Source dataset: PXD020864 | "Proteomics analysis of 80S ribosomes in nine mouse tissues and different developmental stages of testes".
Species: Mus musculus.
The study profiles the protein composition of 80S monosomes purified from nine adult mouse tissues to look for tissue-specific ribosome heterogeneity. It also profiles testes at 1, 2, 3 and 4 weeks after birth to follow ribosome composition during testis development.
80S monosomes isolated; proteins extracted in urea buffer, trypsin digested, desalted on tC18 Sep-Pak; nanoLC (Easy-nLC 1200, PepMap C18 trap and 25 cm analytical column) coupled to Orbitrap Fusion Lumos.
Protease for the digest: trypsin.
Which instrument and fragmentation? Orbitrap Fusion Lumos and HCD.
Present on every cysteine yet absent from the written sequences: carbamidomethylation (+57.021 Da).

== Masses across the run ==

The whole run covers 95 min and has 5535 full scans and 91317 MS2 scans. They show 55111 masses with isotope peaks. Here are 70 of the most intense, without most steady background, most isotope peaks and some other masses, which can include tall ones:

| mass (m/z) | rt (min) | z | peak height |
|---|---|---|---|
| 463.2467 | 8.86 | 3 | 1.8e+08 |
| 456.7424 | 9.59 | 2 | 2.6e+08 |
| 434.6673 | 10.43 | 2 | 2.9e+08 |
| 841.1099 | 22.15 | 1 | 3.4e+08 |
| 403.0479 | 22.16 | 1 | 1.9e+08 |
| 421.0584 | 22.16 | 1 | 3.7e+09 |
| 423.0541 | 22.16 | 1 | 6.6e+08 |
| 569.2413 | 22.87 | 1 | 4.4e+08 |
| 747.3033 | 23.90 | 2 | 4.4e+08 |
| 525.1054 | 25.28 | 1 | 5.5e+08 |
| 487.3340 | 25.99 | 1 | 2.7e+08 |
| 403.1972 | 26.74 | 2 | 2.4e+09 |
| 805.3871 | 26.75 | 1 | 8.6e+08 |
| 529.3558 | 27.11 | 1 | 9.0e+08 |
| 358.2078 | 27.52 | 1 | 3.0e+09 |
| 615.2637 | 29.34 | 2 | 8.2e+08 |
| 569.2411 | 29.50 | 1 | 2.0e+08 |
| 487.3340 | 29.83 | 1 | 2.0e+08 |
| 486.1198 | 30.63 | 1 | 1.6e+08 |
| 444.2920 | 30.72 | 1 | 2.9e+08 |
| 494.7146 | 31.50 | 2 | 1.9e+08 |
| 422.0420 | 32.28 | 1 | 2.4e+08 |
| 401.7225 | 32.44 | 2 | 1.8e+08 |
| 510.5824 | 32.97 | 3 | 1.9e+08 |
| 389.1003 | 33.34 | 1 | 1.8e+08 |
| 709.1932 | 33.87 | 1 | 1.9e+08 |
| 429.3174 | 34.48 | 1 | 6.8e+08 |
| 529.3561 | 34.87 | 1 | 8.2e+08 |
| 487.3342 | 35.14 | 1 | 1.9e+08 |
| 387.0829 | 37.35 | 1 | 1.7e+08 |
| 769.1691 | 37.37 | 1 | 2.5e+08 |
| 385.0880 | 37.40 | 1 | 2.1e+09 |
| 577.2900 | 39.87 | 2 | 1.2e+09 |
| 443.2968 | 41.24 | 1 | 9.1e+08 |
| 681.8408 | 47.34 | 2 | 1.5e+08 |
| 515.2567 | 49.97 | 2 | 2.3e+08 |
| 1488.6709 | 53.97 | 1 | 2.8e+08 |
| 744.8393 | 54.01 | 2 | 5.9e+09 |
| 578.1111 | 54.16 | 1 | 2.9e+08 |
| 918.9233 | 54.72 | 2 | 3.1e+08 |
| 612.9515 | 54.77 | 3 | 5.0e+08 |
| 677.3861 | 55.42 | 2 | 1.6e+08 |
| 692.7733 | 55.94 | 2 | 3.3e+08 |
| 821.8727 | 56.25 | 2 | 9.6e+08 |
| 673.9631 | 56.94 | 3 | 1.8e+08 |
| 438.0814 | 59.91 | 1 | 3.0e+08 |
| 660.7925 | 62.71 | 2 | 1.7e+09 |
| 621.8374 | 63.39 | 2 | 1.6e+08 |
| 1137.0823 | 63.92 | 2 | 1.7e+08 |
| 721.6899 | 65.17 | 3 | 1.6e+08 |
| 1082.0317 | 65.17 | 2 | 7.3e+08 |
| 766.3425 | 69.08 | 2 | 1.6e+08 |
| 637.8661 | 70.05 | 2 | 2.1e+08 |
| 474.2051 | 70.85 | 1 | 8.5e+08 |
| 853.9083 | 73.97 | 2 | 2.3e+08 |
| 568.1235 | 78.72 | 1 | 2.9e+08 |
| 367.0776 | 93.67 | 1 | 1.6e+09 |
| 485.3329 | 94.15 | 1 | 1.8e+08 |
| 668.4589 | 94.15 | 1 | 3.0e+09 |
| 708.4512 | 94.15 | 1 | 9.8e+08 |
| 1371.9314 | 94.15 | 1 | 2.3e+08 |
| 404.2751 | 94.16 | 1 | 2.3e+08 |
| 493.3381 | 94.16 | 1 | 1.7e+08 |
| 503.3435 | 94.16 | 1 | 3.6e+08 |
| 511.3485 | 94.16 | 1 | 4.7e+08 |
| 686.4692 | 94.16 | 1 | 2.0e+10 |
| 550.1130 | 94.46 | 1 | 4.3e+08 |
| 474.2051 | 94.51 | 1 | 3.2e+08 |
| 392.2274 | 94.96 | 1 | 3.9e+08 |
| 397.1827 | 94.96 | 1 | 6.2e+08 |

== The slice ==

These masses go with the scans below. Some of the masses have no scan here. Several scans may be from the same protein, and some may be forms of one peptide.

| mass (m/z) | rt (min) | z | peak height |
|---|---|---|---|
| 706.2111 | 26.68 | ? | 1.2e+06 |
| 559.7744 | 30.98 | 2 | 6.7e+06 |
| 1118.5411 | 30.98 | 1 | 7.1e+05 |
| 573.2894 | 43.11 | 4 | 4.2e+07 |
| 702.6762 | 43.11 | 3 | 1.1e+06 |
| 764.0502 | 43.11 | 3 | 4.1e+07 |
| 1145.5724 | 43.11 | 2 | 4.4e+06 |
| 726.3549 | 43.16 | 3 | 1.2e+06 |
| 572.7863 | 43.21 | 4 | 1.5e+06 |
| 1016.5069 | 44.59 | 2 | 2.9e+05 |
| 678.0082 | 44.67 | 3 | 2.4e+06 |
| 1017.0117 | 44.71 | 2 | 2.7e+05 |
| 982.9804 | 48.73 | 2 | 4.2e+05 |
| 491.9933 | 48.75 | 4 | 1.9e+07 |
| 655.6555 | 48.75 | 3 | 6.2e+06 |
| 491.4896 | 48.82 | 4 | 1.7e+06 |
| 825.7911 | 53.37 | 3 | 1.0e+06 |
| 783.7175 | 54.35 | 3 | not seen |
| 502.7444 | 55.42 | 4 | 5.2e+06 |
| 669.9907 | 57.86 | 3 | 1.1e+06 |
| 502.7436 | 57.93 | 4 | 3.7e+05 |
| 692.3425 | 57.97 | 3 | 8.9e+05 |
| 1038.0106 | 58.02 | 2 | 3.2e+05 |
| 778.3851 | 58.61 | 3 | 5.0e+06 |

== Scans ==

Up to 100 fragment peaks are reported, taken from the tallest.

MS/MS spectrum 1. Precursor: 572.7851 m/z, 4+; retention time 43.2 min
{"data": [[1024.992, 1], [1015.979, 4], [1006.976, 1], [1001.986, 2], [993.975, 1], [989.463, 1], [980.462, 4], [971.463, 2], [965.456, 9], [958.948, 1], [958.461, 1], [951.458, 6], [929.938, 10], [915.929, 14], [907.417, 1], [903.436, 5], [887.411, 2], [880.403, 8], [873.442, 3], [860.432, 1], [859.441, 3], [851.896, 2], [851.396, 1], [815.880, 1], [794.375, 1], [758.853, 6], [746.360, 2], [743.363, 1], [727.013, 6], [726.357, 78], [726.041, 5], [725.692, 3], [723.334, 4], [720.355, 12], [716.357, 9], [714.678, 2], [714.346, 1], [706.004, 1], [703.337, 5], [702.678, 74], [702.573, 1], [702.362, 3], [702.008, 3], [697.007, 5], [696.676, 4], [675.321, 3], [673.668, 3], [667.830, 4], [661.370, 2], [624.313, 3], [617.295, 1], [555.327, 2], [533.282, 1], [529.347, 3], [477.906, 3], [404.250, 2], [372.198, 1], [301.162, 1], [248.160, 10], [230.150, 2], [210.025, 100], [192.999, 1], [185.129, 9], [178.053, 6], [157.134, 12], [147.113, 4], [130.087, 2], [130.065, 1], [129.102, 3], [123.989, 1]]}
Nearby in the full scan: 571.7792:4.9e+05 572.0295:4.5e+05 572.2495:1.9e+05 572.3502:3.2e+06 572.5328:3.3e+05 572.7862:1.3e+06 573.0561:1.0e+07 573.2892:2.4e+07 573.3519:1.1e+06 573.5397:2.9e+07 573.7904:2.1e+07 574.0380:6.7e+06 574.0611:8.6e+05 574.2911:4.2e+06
Putative peptide: IASGRPYNPS[-18.0106]M[+15.9949]SRPDAWGVTK
Estimated probability: 0.15
Close rivals: IASGRPYNPSM[+15.9949]S[-18.0106]RPDAWGVTK - 0.15; IASGRPYNPSM[+15.9949]SRPD[-18.0106]AWGVTK - 0.05; none of these - 0.65
These differ only in where the modification sits.
Protein: Betaine--homocysteine S-methyltransferase 1 (Bhmt, O35490), if the peptide is right
Fragment matches for the first candidate: 157.134 -> a2; 248.160 -> y2; 185.129 -> b2; 147.113 -> y1; 725.692 -> y20(3+); 859.441 -> b8; 129.102 -> y1-18; 702.008 -> y19(3+); 873.442 -> y8; 661.370 -> y6; 230.150 -> y2-18; 714.678 -> b20(3+); 130.087 -> y1-17; 404.250 -> y4; 971.463 -> b18(2+)

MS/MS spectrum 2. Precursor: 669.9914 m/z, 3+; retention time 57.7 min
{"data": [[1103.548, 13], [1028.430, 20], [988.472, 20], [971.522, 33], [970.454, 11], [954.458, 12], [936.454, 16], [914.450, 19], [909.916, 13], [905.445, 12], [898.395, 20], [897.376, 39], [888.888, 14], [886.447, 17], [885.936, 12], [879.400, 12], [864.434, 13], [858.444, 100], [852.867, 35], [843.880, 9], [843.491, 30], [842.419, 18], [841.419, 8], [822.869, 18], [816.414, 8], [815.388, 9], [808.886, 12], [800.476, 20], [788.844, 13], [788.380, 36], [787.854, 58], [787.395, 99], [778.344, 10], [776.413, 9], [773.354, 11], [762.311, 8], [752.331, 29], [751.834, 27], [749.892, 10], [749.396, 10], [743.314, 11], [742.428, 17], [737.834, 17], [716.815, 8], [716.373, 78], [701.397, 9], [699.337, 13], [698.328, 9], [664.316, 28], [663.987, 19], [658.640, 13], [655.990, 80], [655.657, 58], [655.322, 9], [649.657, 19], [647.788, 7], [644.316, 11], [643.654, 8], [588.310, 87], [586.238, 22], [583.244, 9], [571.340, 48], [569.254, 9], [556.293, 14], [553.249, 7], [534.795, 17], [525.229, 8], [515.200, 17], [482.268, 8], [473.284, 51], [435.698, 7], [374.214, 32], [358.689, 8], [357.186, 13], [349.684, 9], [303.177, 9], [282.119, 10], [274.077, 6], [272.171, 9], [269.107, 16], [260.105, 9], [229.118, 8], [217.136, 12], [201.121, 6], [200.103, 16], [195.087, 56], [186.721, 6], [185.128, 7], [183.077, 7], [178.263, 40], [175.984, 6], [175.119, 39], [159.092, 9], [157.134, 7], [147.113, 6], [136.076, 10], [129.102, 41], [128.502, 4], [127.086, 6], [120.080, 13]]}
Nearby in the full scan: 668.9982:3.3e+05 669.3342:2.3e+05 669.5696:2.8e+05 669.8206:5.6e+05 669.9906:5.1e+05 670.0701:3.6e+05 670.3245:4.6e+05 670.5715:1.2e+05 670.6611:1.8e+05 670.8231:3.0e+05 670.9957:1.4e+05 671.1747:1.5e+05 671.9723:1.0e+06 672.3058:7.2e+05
Putative peptide: HGSWGSGLDMHTK[+43.0058]PWIR
Estimated probability: 0.90
Close rivals: nothing close
Protein: Betaine--homocysteine S-methyltransferase 1 (Bhmt, O35490)
Fragment matches: 195.087 -> b2; 571.340 -> y4; 175.119 -> y1; 897.376 -> b9; 843.491 -> y6; 664.316 -> precursor-17(3+); 1028.430 -> b10; 663.987 -> precursor-18(3+); 742.428 -> y5; 556.293 -> y8(2+); 282.119 -> b3; 583.244 -> b11(2+); 159.092 -> immonium W; 525.229 -> b5; 482.268 -> y7-17(2+)

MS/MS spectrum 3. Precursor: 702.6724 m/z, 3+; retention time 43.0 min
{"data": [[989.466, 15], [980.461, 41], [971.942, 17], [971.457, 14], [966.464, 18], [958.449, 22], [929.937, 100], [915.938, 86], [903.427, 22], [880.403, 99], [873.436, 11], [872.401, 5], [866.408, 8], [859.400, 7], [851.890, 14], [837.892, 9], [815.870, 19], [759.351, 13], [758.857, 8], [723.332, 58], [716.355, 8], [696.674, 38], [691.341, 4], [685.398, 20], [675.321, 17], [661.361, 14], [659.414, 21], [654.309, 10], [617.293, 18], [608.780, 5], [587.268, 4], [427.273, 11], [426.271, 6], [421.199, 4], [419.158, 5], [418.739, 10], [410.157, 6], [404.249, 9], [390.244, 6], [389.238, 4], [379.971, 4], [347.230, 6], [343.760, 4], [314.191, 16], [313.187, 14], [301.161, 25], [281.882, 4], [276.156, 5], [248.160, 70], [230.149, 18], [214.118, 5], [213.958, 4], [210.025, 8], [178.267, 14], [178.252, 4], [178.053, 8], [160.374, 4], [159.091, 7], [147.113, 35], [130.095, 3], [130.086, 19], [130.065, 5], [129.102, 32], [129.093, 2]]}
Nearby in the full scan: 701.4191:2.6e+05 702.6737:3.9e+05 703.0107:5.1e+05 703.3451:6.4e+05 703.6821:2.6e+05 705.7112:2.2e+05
Putative peptide: SGRPYNPSMSRPDAWGVTK
Estimated probability: 0.90
Close rivals: nothing close
Protein: Betaine--homocysteine S-methyltransferase 1 (Bhmt, O35490)
Fragment matches: 929.937 -> b17(2+); 880.403 -> b16(2+); 248.160 -> y2; 723.332 -> b13(2+); 980.461 -> b18(2+); 696.674 -> precursor-18(3+); 147.113 -> y1; 129.102 -> y1-18; 301.161 -> b3; 903.427 -> y16(2+); 130.086 -> y1-17; 230.149 -> y2-18; 617.293 -> b11(2+); 675.321 -> b6; 971.942 -> b18-17(2+); 971.457 -> b18-18(2+); 851.890 -> b15(2+); 661.361 -> y6; 873.436 -> y8; 404.249 -> y4; 716.355 -> y13(2+); 758.857 -> b14(2+); 159.091 -> immonium W; 859.400 -> b8; 347.230 -> y3; 608.780 -> b11-17(2+); 421.199 -> b8-18(2+)

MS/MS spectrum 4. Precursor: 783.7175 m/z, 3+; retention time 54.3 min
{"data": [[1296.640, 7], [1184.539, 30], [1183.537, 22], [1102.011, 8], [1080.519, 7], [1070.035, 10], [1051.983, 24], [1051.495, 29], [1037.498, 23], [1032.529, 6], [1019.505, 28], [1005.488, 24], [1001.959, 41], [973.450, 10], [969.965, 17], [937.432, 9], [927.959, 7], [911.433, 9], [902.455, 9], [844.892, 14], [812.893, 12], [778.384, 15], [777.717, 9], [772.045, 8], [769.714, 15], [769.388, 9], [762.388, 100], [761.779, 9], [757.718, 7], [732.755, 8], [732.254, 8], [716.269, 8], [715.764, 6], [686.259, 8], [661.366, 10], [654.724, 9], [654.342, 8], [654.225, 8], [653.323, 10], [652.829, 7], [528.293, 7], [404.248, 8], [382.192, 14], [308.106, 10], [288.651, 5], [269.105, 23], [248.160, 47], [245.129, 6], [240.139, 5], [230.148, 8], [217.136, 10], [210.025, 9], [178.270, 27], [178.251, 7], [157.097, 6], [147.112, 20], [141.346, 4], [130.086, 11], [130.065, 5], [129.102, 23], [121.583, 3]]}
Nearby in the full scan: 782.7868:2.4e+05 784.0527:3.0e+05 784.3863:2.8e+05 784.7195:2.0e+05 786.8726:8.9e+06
Putative peptide: [+43.0058]-IASGRPYNPSM[+15.9949]SRPDAWGVTK
Estimated probability: 0.35
Close rivals: none of these - 0.65
Protein: Betaine--homocysteine S-methyltransferase 1 (Bhmt, O35490), if the peptide is right
Fragment matches: 762.388 -> precursor-64(3+); 248.160 -> y2; 1001.959 -> b18(2+); 1051.495 -> b19(2+); 129.102 -> a1; 147.112 -> y1; 778.384 -> b14-18(2+); 844.892 -> b15(2+); 130.086 -> y1-17; 973.450 -> b17(2+); 661.366 -> y6; 911.433 -> y16(2+); 777.717 -> precursor-18(3+); 902.455 -> b8; 1102.011 -> b20(2+); 230.148 -> y2-18; 404.248 -> y4; 528.293 -> b5; 157.097 -> b1

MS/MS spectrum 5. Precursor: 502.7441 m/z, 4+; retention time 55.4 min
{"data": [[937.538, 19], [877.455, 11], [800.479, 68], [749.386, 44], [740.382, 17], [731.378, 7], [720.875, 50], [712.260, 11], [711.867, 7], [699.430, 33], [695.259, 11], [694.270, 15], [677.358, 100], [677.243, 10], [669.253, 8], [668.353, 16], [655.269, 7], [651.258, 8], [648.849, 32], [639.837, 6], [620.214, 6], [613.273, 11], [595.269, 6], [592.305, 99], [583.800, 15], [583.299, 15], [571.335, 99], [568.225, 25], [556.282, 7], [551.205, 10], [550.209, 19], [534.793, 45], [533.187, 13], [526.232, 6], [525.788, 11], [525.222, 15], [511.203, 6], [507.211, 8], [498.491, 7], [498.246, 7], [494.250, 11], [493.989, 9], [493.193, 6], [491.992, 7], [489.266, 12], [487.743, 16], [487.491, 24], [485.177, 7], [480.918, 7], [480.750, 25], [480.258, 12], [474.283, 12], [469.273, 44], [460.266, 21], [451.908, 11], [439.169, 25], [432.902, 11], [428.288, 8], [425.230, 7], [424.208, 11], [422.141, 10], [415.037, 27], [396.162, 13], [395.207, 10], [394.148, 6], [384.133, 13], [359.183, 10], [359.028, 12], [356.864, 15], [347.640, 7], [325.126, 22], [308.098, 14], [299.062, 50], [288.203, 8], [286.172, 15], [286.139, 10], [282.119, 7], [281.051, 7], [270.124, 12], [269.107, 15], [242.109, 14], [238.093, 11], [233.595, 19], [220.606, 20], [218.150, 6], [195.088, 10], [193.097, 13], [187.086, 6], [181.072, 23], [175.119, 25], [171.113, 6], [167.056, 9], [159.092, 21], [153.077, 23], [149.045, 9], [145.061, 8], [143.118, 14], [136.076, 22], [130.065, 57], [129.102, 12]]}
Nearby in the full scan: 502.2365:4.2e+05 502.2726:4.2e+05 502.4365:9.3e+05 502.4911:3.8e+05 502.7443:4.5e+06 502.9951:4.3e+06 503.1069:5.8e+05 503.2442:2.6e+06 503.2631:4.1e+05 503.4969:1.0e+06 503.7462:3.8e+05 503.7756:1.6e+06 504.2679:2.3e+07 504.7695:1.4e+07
Putative peptide: [+43.0058]-HGSWGSGLDMHTKPWIR
Estimated probability: 0.75
Close rivals: none of these - 0.25
Protein: Betaine--homocysteine S-methyltransferase 1 (Bhmt, O35490), if the peptide is right
Fragment matches: 677.358 -> y11(2+); 592.305 -> y9(2+); 571.335 -> y4; 800.479 -> y6; 720.875 -> y12(2+); 534.793 -> y8(2+); 469.273 -> y7(2+); 749.386 -> y13(2+); 699.430 -> y5; 648.849 -> y10(2+); 568.225 -> b5; 175.119 -> y1; 181.072 -> b1; 153.077 -> a1; 325.126 -> b3; 460.266 -> y7-18(2+); 159.092 -> immonium W; 937.538 -> y7; 740.382 -> y13-18(2+); 668.353 -> y11-18(2+); 583.800 -> y9-18(2+) isotope; 356.864 -> y8(3+); 286.172 -> y4(2+); 269.107 -> int(MH); 583.299 -> y9-18(2+); 694.270 -> b7-18; 143.118 -> int(GL-28); 384.133 -> int(DMH); 474.283 -> y3; 525.788 -> y8-18(2+); 451.908 -> y11(3+); 432.902 -> y10(3+); 238.093 -> b2; 286.139 -> int(GLD); 395.207 -> y9(3+); 288.203 -> y2; 145.061 -> int(GS); 480.918 -> y12(3+); 498.491 -> precursor-17(4+); 347.640 -> b7-18(2+); 498.246 -> precursor-18(4+); 711.867 -> y12-18(2+); 511.203 -> b4; 171.113 -> int(GL); 493.193 -> b4-18; 639.837 -> y10-18(2+)

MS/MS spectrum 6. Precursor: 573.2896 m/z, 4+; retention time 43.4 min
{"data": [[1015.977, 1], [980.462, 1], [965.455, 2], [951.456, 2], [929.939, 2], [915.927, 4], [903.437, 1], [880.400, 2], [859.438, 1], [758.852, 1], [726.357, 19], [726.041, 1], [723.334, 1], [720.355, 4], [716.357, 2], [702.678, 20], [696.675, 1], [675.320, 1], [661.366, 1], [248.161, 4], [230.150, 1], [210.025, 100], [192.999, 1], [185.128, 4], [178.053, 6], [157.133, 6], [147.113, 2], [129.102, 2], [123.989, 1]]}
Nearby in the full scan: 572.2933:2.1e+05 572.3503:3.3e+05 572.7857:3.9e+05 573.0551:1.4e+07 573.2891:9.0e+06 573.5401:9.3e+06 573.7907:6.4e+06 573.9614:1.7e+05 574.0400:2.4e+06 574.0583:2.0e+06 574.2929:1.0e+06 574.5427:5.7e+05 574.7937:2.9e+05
Compared with scan 3, the neutral mass is about 184.13 Da heavier. The two peak together, so the shorter may have broken off the longer in the ion source. The peaks in common include that scan's y1, y2, y6, y13(2+) and y16(2+). Moved by the same mass: scan 3's b6 to 859.438 (b8 here).
Putative peptide: IASGRPYNPSMSRPDAWGVTK
Estimated probability: 0.90
Close rivals: nothing close
Protein: Betaine--homocysteine S-methyltransferase 1 (Bhmt, O35490)
Fragment matches: 702.678 -> y19(3+); 726.357 -> y20(3+); 157.133 -> a2; 248.161 -> y2; 185.128 -> b2; 716.357 -> y13(2+); 147.113 -> y1; 129.102 -> y1-18; 903.437 -> y16(2+); 859.438 -> b8; 661.366 -> y6; 230.150 -> y2-18

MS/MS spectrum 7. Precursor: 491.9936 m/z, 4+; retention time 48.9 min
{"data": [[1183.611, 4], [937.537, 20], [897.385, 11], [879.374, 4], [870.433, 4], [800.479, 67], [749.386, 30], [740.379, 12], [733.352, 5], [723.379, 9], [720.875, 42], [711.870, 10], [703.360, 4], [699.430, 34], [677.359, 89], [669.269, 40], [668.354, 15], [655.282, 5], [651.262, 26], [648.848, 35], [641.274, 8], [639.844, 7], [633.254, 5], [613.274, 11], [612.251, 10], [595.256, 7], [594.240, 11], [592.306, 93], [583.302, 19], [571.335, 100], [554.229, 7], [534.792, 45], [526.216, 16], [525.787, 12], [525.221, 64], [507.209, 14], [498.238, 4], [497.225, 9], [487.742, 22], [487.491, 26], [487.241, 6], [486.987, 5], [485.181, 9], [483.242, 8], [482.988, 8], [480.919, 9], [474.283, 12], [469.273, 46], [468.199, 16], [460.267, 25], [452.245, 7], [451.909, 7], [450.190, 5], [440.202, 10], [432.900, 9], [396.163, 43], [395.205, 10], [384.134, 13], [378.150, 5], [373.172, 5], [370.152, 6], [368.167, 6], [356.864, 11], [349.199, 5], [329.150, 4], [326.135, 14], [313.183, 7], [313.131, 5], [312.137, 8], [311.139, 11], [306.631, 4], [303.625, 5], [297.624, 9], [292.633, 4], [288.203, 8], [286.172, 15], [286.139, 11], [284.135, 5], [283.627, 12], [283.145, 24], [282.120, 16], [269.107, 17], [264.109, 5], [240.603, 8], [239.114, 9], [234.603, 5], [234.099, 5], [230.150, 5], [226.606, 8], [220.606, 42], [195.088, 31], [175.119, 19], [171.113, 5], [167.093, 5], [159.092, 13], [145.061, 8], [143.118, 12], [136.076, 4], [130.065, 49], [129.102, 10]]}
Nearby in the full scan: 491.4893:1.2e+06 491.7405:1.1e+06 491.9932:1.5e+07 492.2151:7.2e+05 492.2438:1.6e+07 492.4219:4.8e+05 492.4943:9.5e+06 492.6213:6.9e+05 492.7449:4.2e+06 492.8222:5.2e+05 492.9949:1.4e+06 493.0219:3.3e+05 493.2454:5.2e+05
Against scan 2, the neutral mass is about 43.01 Da lighter. Shared peaks include that scan's b2, b3, b5, b9, y1 and y4. Shifted by that mass, divided by the ion's charge: scan 2's y5 to 699.430, y6 to 800.479, y8(2+) to 534.792.
Putative peptide: HGSWGSGLDMHTKPWIR
Estimated probability: 0.99
Close rivals: nothing close
Protein: Betaine--homocysteine S-methyltransferase 1 (Bhmt, O35490)
Fragment matches: 571.335 -> y4; 592.306 -> y9(2+); 677.359 -> y11(2+); 800.479 -> y6; 525.221 -> b5; 469.273 -> y7(2+); 534.792 -> y8(2+); 720.875 -> y12(2+); 669.269 -> b7; 648.848 -> y10(2+); 699.430 -> y5; 195.088 -> b2; 749.386 -> y13(2+); 651.262 -> b7-18; 487.491 -> precursor-18(4+); 460.267 -> y7-18(2+); 487.742 -> precursor-17(4+); 937.537 -> y7; 583.302 -> y9-18(2+); 175.119 -> y1; 269.107 -> int(MH); 282.120 -> b3; 468.199 -> b4; 668.354 -> y11-18(2+); 286.172 -> y4(2+); 507.209 -> b5-18; 326.135 -> b7-18(2+); 384.134 -> int(DMH); 159.092 -> immonium W; 474.283 -> y3; 525.787 -> y8-18(2+); 143.118 -> int(GL-28); 740.379 -> y13-18(2+); 356.864 -> y8(3+); 594.240 -> b6-18; 286.139 -> int(GLD); 897.385 -> b9; 440.202 -> a4; 711.870 -> y12-18(2+); 395.205 -> y9(3+); 612.251 -> b6; 497.225 -> a5; 432.900 -> y10(3+); 480.919 -> y12(3+); 297.624 -> b6-18(2+); 239.114 -> int(HT); 485.181 -> int(DMHT); 288.203 -> y2; 145.061 -> int(GS); 641.274 -> a7; 452.245 -> y11(3+) isotope; 451.909 -> y11(3+); 313.183 -> y7(3+); 639.844 -> y10-18(2+); 370.152 -> int(MHT); 234.603 -> b4(2+); 167.093 -> a2; 264.109 -> b3-18; 230.150 -> int(TK); 373.172 -> int(SGLD); 450.190 -> b4-18; 171.113 -> int(GL); 879.374 -> b9-18; 1183.611 -> y9; 306.631 -> b6(2+)

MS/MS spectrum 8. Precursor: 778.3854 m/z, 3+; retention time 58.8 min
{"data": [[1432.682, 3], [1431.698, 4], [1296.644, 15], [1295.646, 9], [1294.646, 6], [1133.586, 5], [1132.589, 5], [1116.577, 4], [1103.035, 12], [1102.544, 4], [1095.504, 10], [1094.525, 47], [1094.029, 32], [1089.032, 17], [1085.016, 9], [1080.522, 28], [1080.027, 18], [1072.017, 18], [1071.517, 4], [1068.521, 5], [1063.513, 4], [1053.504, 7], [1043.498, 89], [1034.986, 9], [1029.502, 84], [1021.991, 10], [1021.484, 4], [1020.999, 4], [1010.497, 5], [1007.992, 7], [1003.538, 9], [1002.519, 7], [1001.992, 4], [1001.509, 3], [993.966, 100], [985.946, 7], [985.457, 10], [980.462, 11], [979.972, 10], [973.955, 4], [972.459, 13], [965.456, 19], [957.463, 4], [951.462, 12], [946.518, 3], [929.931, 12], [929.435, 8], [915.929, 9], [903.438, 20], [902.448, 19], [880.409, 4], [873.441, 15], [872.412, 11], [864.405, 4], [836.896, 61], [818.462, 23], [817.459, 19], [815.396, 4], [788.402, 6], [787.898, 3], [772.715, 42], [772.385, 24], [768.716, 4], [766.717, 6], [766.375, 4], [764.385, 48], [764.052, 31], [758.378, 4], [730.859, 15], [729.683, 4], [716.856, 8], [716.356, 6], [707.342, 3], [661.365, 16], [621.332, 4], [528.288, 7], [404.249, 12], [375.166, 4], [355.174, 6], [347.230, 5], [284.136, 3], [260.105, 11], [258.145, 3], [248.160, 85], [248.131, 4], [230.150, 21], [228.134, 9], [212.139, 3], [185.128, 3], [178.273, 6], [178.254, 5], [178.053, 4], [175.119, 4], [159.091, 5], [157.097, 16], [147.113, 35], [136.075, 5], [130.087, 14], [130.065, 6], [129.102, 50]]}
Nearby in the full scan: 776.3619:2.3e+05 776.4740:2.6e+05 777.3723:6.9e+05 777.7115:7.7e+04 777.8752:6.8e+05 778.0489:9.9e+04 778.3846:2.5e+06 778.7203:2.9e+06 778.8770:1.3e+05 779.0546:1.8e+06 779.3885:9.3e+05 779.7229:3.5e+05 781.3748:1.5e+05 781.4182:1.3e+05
Against scan 6, the neutral mass is about 43.01 Da heavier. Shared peaks include scan 6's y1, y2, y6, y13(2+) and y16(2+). Shifted by that mass: that scan's b2 to 228.134, b8 to 902.448.
Putative peptide: [+43.0058]-IASGRPYNPSMSRPDAWGVTK
Estimated probability: 0.80
Close rivals: none of these - 0.20
Protein: Betaine--homocysteine S-methyltransferase 1 (Bhmt, O35490), if the peptide is right
Fragment matches: 993.966 -> b18(2+); 1043.498 -> b19(2+); 248.160 -> y2; 836.896 -> b15(2+); 129.102 -> a1; 1094.525 -> b20(2+) isotope; 772.715 -> precursor-17(3+); 147.113 -> y1; 1094.029 -> b20(2+); 1080.522 -> y20-17(2+); 772.385 -> precursor-18(3+); 230.150 -> y2-18; 903.438 -> y16(2+); 902.448 -> b8; 965.456 -> b17(2+); 1080.027 -> y20-18(2+); 1089.032 -> y20(2+); 157.097 -> b1; 661.365 -> y6; 730.859 -> b13(2+); 873.441 -> y8; 130.087 -> y1-17; 404.249 -> y4; 872.412 -> b16(2+); 985.457 -> b18-17(2+); 228.134 -> b2; 1034.986 -> b19-17(2+); 1085.016 -> b20-18(2+); 716.856 -> y13(2+) isotope; 528.288 -> b5; 1053.504 -> y19(2+); 716.356 -> y13(2+); 788.402 -> b7; 347.230 -> y3; 136.075 -> immonium Y; 1068.521 -> b10-18; 159.091 -> immonium W; 1116.577 -> y10; 1431.698 -> y13; 758.378 -> y7-18; 375.166 -> int(PYN); 258.145 -> int(GVT)

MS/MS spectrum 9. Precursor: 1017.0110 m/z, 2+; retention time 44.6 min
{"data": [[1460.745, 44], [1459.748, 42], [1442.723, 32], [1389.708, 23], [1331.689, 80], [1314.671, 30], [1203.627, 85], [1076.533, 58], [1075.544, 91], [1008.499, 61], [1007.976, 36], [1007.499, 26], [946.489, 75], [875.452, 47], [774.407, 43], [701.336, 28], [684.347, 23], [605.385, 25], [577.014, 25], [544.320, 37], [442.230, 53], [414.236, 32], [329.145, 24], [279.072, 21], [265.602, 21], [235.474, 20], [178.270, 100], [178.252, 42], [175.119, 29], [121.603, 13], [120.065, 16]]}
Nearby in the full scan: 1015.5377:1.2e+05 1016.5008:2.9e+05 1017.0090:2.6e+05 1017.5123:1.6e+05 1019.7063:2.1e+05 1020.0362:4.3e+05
Putative peptide: GAAELMQQKEATTEQQLR selected as M+1
Estimated probability: 0.99
Close rivals: nothing close
Protein: Betaine--homocysteine S-methyltransferase 1 (Bhmt, O35490)
Fragment matches: 1075.544 -> y9; 1203.627 -> y10; 1331.689 -> y11; 946.489 -> y8; 442.230 -> b5; 875.452 -> y7; 1460.745 -> y12 isotope; 774.407 -> y6; 1459.748 -> y12; 544.320 -> y4; 414.236 -> a5; 1442.723 -> y12-17; 1314.671 -> y11-17; 175.119 -> y1; 701.336 -> b7; 1007.499 -> precursor-18(2+); 329.145 -> b4

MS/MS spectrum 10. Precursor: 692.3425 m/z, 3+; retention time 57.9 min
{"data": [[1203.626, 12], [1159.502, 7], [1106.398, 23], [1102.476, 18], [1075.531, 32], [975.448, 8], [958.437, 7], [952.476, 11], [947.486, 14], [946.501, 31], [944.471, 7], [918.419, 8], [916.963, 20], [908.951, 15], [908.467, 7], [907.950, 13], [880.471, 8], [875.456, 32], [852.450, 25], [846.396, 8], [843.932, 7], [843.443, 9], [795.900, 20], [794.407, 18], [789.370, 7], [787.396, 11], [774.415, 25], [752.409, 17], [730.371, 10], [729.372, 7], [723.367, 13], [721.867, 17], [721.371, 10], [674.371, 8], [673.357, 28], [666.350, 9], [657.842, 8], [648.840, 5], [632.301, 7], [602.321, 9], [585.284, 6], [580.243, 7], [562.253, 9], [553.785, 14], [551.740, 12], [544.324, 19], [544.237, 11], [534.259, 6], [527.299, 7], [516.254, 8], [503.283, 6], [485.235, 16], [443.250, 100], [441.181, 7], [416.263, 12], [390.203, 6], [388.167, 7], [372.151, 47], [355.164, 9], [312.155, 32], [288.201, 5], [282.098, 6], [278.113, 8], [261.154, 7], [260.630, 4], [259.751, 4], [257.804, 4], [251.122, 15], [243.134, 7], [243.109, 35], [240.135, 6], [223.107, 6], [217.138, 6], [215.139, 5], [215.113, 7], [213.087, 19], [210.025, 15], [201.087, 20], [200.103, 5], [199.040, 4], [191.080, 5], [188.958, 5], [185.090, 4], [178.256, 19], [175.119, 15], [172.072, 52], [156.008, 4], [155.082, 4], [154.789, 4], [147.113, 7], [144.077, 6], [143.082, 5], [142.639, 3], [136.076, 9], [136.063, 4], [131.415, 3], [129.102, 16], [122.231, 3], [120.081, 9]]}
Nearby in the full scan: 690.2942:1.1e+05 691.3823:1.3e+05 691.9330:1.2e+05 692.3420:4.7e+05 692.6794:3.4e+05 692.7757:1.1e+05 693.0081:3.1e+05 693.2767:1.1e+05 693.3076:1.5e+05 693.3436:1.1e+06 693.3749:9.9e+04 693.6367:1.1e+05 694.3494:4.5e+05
Putative peptide: [+43.0058]-GAAELMQQKEATTEQQLR
Estimated probability: 0.90
Close rivals: nothing close
Protein: Betaine--homocysteine S-methyltransferase 1 (Bhmt, O35490)
Fragment matches: 172.072 -> b2; 372.151 -> b4; 243.109 -> b3; 1075.531 -> y9; 875.456 -> y7; 946.501 -> y8; 673.357 -> y5; 774.415 -> y6; 852.450 -> y14(2+); 201.087 -> int(AE); 795.900 -> y13(2+); 916.963 -> y15(2+); 544.324 -> y4; 721.867 -> y12-17(2+); 485.235 -> b5; 175.119 -> y1; 907.950 -> y15-18(2+); 1203.626 -> y10; 416.263 -> y3; 787.396 -> y13-17(2+); 952.476 -> y16(2+); 721.371 -> y12-18(2+); 730.371 -> y12(2+); 602.321 -> y10(2+); 843.443 -> y14-18(2+); 666.350 -> y11(2+); 657.842 -> y11-17(2+); 215.113 -> a3; 908.467 -> y15-17(2+); 388.167 -> int(MQQ); 843.932 -> y14-17(2+); 243.134 -> int(EL); 527.299 -> y4-17; 144.077 -> a2; 288.201 -> y2; 215.139 -> int(EL-28); 143.082 -> int(AA)

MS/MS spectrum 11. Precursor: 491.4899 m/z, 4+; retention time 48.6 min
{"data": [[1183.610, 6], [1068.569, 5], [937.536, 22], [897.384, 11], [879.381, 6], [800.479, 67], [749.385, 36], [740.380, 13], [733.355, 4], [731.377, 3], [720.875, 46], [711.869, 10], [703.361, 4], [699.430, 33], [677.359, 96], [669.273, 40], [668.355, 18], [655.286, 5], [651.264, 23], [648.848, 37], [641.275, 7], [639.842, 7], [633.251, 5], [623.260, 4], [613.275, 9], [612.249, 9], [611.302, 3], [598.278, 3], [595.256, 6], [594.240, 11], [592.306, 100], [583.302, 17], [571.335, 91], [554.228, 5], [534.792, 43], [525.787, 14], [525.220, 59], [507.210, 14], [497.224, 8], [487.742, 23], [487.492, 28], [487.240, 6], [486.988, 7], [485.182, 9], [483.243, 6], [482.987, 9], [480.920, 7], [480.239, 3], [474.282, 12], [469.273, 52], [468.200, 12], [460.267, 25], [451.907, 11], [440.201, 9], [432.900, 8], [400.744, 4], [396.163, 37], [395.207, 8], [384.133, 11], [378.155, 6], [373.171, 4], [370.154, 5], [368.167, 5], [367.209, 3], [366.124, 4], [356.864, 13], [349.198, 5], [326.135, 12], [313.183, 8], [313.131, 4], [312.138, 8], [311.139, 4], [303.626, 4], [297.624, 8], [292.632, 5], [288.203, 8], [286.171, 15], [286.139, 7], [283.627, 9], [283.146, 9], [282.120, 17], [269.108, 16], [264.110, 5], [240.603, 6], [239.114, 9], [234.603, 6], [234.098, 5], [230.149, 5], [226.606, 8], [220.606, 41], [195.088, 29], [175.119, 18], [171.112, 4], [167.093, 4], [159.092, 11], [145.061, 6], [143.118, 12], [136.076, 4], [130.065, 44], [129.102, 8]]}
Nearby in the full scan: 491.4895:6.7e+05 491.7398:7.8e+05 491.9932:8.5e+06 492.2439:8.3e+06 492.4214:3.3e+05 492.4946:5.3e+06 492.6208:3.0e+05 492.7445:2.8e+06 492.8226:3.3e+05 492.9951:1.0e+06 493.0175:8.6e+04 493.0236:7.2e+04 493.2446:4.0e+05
Putative peptide: not identified

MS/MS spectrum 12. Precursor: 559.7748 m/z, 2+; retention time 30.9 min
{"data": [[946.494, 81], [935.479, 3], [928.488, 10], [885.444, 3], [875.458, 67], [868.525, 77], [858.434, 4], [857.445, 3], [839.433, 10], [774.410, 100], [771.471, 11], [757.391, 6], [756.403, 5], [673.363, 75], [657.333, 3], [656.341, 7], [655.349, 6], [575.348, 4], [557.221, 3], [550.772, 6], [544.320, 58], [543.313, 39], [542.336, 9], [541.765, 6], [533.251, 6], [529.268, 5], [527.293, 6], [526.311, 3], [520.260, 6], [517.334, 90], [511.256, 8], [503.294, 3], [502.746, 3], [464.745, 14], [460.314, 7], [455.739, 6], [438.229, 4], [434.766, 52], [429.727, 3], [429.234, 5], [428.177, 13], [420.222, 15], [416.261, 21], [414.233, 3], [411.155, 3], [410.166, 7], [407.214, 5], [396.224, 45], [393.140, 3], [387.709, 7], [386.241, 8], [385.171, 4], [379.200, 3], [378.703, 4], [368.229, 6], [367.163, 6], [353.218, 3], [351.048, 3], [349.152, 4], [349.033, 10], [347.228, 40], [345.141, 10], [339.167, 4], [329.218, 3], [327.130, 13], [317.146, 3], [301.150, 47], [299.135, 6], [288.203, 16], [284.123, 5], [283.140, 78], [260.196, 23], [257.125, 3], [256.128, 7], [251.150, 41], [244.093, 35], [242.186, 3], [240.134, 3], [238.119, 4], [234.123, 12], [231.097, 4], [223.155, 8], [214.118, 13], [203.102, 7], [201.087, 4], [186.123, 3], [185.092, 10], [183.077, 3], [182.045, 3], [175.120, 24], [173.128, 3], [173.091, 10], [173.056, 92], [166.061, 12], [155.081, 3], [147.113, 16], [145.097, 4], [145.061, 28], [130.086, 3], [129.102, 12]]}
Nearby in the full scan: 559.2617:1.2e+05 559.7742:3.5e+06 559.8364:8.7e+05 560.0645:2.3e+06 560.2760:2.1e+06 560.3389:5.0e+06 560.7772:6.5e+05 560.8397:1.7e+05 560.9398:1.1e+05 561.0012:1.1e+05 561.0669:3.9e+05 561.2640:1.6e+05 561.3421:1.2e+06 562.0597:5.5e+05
Relative to scan 10, this peptide measures about 956.47 Da lighter. Shared peaks include scan 10's y1, y2, y3, y4, y5, y6, y7 and y8.
Putative peptide: [+43.0058]-EATTEQQLR
Estimated probability: 0.90
Close rivals: nothing close
Protein: Betaine--homocysteine S-methyltransferase 1 (Bhmt, O35490)
Fragment matches: 774.410 -> y6; 173.056 -> b1; 946.494 -> y8; 673.363 -> y5; 875.458 -> y7; 544.320 -> y4; 244.093 -> b2; 145.061 -> a1; 175.120 -> y1; 416.261 -> y3; 288.203 -> y2; 464.745 -> y8-18(2+); 428.177 -> b4-18; 327.130 -> b3-18; 928.488 -> y8-18; 173.091 -> int(AT); 345.141 -> b3; 185.092 -> int(TT-18); 387.709 -> y6(2+); 656.341 -> y5-17; 203.102 -> int(TT); 527.293 -> y4-17; 550.772 -> precursor-18(2+); 655.349 -> y5-18; 756.403 -> y6-18; 378.703 -> y6-18(2+); 145.097 -> int(AT-28); 438.229 -> y7(2+); 231.097 -> int(TE); 858.434 -> y7-17; 317.146 -> a3; 857.445 -> y7-18; 557.221 -> b5-18; 155.081 -> int(AT-18); 526.311 -> y4-18; 257.125 -> int(QQ)

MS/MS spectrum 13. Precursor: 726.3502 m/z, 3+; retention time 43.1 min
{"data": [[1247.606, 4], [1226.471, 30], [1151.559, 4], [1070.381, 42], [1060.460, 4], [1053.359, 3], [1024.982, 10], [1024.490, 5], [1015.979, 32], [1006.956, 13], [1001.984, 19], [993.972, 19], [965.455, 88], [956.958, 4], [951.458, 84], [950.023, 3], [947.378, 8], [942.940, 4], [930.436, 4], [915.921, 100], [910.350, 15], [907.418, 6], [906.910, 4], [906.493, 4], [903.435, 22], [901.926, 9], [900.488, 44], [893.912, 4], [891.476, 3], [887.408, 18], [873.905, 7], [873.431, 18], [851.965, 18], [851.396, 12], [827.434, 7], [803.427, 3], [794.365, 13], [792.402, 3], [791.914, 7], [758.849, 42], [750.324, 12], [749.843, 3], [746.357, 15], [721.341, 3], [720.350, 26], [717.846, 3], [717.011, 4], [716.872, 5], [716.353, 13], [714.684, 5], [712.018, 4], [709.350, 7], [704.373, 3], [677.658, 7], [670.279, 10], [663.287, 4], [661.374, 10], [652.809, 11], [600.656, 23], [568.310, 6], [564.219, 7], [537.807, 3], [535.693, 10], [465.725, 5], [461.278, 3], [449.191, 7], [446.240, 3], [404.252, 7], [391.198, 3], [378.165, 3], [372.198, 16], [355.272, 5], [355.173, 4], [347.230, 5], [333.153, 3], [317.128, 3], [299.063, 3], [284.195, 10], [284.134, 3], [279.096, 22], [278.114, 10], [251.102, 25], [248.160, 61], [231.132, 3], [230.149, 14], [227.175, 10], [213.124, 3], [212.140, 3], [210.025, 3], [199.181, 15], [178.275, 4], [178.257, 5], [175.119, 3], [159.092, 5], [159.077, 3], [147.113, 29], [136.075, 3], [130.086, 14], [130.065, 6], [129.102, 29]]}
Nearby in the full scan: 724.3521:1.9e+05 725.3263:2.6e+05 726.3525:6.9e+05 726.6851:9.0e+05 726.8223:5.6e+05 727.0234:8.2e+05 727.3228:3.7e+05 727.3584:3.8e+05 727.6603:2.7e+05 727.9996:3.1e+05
Against scan 3, this peptide measures about 71.03 Da heavier. Recurring here: that scan's y1, y2, y3, y4, y6, y13(2+) and y16(2+). Moved by the same mass, divided by the ion's charge: scan 3's b3 to 372.198 (b4 here), b6 to 746.357 (b7 here), b8 to 930.436 (b9 here), b11(2+) to 652.809 (b12(2+) here), b13(2+) to 758.849 (b14(2+) here).
Putative peptide: ASGRPYNPSMSRPDAWGVTK
Estimated probability: 0.90
Close rivals: nothing close
Protein: Betaine--homocysteine S-methyltransferase 1 (Bhmt, O35490)
Fragment matches: 915.921 -> b17(2+); 965.455 -> b18(2+); 248.160 -> y2; 758.849 -> b14(2+); 1015.979 -> b19(2+); 147.113 -> y1; 129.102 -> y1-18; 720.350 -> precursor-18(3+); 903.435 -> y16(2+); 887.408 -> b16(2+); 372.198 -> b4; 746.357 -> b7; 230.149 -> y2-18; 130.086 -> y1-17; 794.365 -> b15(2+); 716.353 -> y13(2+); 652.809 -> b12(2+); 278.114 -> int(YN); 661.374 -> y6; 404.252 -> y4; 907.418 -> b17-17(2+); 465.725 -> b9(2+); 159.092 -> immonium W; 347.230 -> y3; 930.436 -> b9; 355.173 -> b4-17; 1247.606 -> y11; 906.910 -> b17-18(2+); 231.132 -> y2-17; 749.843 -> b14-18(2+); 159.077 -> b2; 136.075 -> immonium Y

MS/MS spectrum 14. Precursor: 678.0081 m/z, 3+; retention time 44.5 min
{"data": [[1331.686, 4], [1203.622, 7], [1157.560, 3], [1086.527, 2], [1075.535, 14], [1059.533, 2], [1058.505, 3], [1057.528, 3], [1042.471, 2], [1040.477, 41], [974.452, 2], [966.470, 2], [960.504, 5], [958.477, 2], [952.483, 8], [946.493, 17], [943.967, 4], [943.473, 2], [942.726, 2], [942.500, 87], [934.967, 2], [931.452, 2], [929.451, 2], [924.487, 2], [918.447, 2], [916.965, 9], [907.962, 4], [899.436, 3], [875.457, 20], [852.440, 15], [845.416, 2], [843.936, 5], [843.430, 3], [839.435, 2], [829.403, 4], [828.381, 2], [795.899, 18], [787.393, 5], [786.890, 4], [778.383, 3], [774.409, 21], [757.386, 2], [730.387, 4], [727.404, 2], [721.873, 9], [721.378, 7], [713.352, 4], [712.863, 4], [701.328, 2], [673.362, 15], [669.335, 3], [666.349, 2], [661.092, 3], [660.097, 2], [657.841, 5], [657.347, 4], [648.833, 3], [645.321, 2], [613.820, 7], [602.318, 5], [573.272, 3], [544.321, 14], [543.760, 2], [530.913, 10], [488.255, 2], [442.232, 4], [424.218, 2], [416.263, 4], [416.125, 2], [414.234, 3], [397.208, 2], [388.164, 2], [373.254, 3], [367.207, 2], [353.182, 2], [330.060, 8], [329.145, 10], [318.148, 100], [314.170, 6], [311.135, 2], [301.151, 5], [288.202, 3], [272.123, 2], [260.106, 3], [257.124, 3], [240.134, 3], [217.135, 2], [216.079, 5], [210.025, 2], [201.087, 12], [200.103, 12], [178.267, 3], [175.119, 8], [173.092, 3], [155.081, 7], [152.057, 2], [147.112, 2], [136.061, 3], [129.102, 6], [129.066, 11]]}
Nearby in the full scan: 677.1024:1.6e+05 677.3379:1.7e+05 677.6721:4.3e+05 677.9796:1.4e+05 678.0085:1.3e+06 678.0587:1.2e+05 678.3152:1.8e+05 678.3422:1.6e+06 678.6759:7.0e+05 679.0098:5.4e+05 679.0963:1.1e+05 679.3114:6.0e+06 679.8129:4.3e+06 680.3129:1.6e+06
Compared with scan 10, the neutral mass is about 43.00 Da lighter. Shared peaks include that scan's y10, y10(2+), y11(2+), y12(2+), y13(2+), y14(2+), y15(2+) and y16(2+). Moved by the same mass: scan 10's b2 to 129.066, b3 to 200.103, b4 to 329.145, b5 to 442.232.
Putative peptide: GAAELMQQKEATTEQQLR
Estimated probability: 0.99
Close rivals: nothing close
Protein: Betaine--homocysteine S-methyltransferase 1 (Bhmt, O35490)
Fragment matches: 774.409 -> y6; 875.457 -> y7; 795.899 -> y13(2+); 946.493 -> y8; 852.440 -> y14(2+); 673.362 -> y5; 1075.535 -> y9; 544.321 -> y4; 200.103 -> b3; 201.087 -> int(AE); 129.066 -> b2; 329.145 -> b4; 721.873 -> y12-17(2+); 916.965 -> y15(2+); 952.483 -> y16(2+); 175.119 -> y1; 155.081 -> int(AT-18); 721.378 -> y12-18(2+); 1203.622 -> y10; 314.170 -> int(AEL); 843.936 -> y14-17(2+); 301.151 -> a4; 657.841 -> y11-17(2+); 787.393 -> y13-17(2+); 602.318 -> y10(2+); 416.263 -> y3; 907.962 -> y15-18(2+); 442.232 -> b5; 1331.686 -> y11; 786.890 -> y13-18(2+); 730.387 -> y12(2+); 943.967 -> y16-17(2+); 657.347 -> y11-18(2+); 1057.528 -> y9-18; 260.106 -> int(MQ); 414.234 -> a5; 843.430 -> y14-18(2+); 173.092 -> int(AT); 257.124 -> int(QQ); 1157.560 -> b11; 573.272 -> b6; 1058.505 -> y9-17; 288.202 -> y2; 929.451 -> b17(2+); 757.386 -> y6-17; 701.328 -> b7; 1086.527 -> b10; 424.218 -> b5-18; 272.123 -> int(AAE); 388.164 -> int(MQQ); 543.760 -> b10(2+); 943.473 -> y16-18(2+); 666.349 -> y11(2+); 311.135 -> b4-18

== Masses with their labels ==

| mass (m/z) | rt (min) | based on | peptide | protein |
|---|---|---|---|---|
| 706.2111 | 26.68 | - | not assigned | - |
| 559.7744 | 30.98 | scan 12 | [+43.0058]-EATTEQQLR | Bhmt |
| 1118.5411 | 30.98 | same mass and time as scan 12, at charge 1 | [+43.0058]-EATTEQQLR | Bhmt |
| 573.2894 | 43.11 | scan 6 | IASGRPYNPSMSRPDAWGVTK | Bhmt |
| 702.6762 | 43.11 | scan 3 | SGRPYNPSMSRPDAWGVTK | Bhmt |
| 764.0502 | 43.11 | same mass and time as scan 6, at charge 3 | IASGRPYNPSMSRPDAWGVTK | Bhmt |
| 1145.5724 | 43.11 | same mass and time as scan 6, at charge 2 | IASGRPYNPSMSRPDAWGVTK | Bhmt |
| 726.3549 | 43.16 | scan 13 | ASGRPYNPSMSRPDAWGVTK | Bhmt |
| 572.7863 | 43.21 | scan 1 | IASGRPYNPS[-18.0106]M[+15.9949]SRPDAWGVTK (only a guess) | Bhmt, if the peptide is right |
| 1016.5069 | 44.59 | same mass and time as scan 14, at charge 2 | GAAELMQQKEATTEQQLR | Bhmt |
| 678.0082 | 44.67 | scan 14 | GAAELMQQKEATTEQQLR | Bhmt |
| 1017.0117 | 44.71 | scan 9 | GAAELMQQKEATTEQQLR selected as M+1 | Bhmt |
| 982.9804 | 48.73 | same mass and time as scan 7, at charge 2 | HGSWGSGLDMHTKPWIR | Bhmt |
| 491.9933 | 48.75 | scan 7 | HGSWGSGLDMHTKPWIR | Bhmt |
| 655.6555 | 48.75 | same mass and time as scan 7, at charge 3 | HGSWGSGLDMHTKPWIR | Bhmt |
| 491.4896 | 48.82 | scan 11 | not assigned | - |
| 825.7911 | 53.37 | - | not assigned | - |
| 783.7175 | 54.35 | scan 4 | [+43.0058]-IASGRPYNPSM[+15.9949]SRPDAWGVTK (only a guess) | Bhmt, if the peptide is right |
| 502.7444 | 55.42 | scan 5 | [+43.0058]-HGSWGSGLDMHTKPWIR (uncertain) | Bhmt, if the peptide is right |
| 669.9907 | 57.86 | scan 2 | HGSWGSGLDMHTK[+43.0058]PWIR | Bhmt |
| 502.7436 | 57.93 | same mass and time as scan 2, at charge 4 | HGSWGSGLDMHTK[+43.0058]PWIR | Bhmt |
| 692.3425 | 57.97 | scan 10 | [+43.0058]-GAAELMQQKEATTEQQLR | Bhmt |
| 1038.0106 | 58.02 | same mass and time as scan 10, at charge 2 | [+43.0058]-GAAELMQQKEATTEQQLR | Bhmt |
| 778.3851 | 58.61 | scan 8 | [+43.0058]-IASGRPYNPSMSRPDAWGVTK (uncertain) | Bhmt, if the peptide is right |

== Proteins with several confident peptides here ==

- Scans 2, 3, 6, 7, 9, 10, 12, 13 and 14: 6 peptides of Betaine--homocysteine S-methyltransferase 1 (Bhmt, O35490). These scans cover residues 328-344 and 357-395 of its 407 residues. Scans 1, 4, 5 and 8 may belong here too.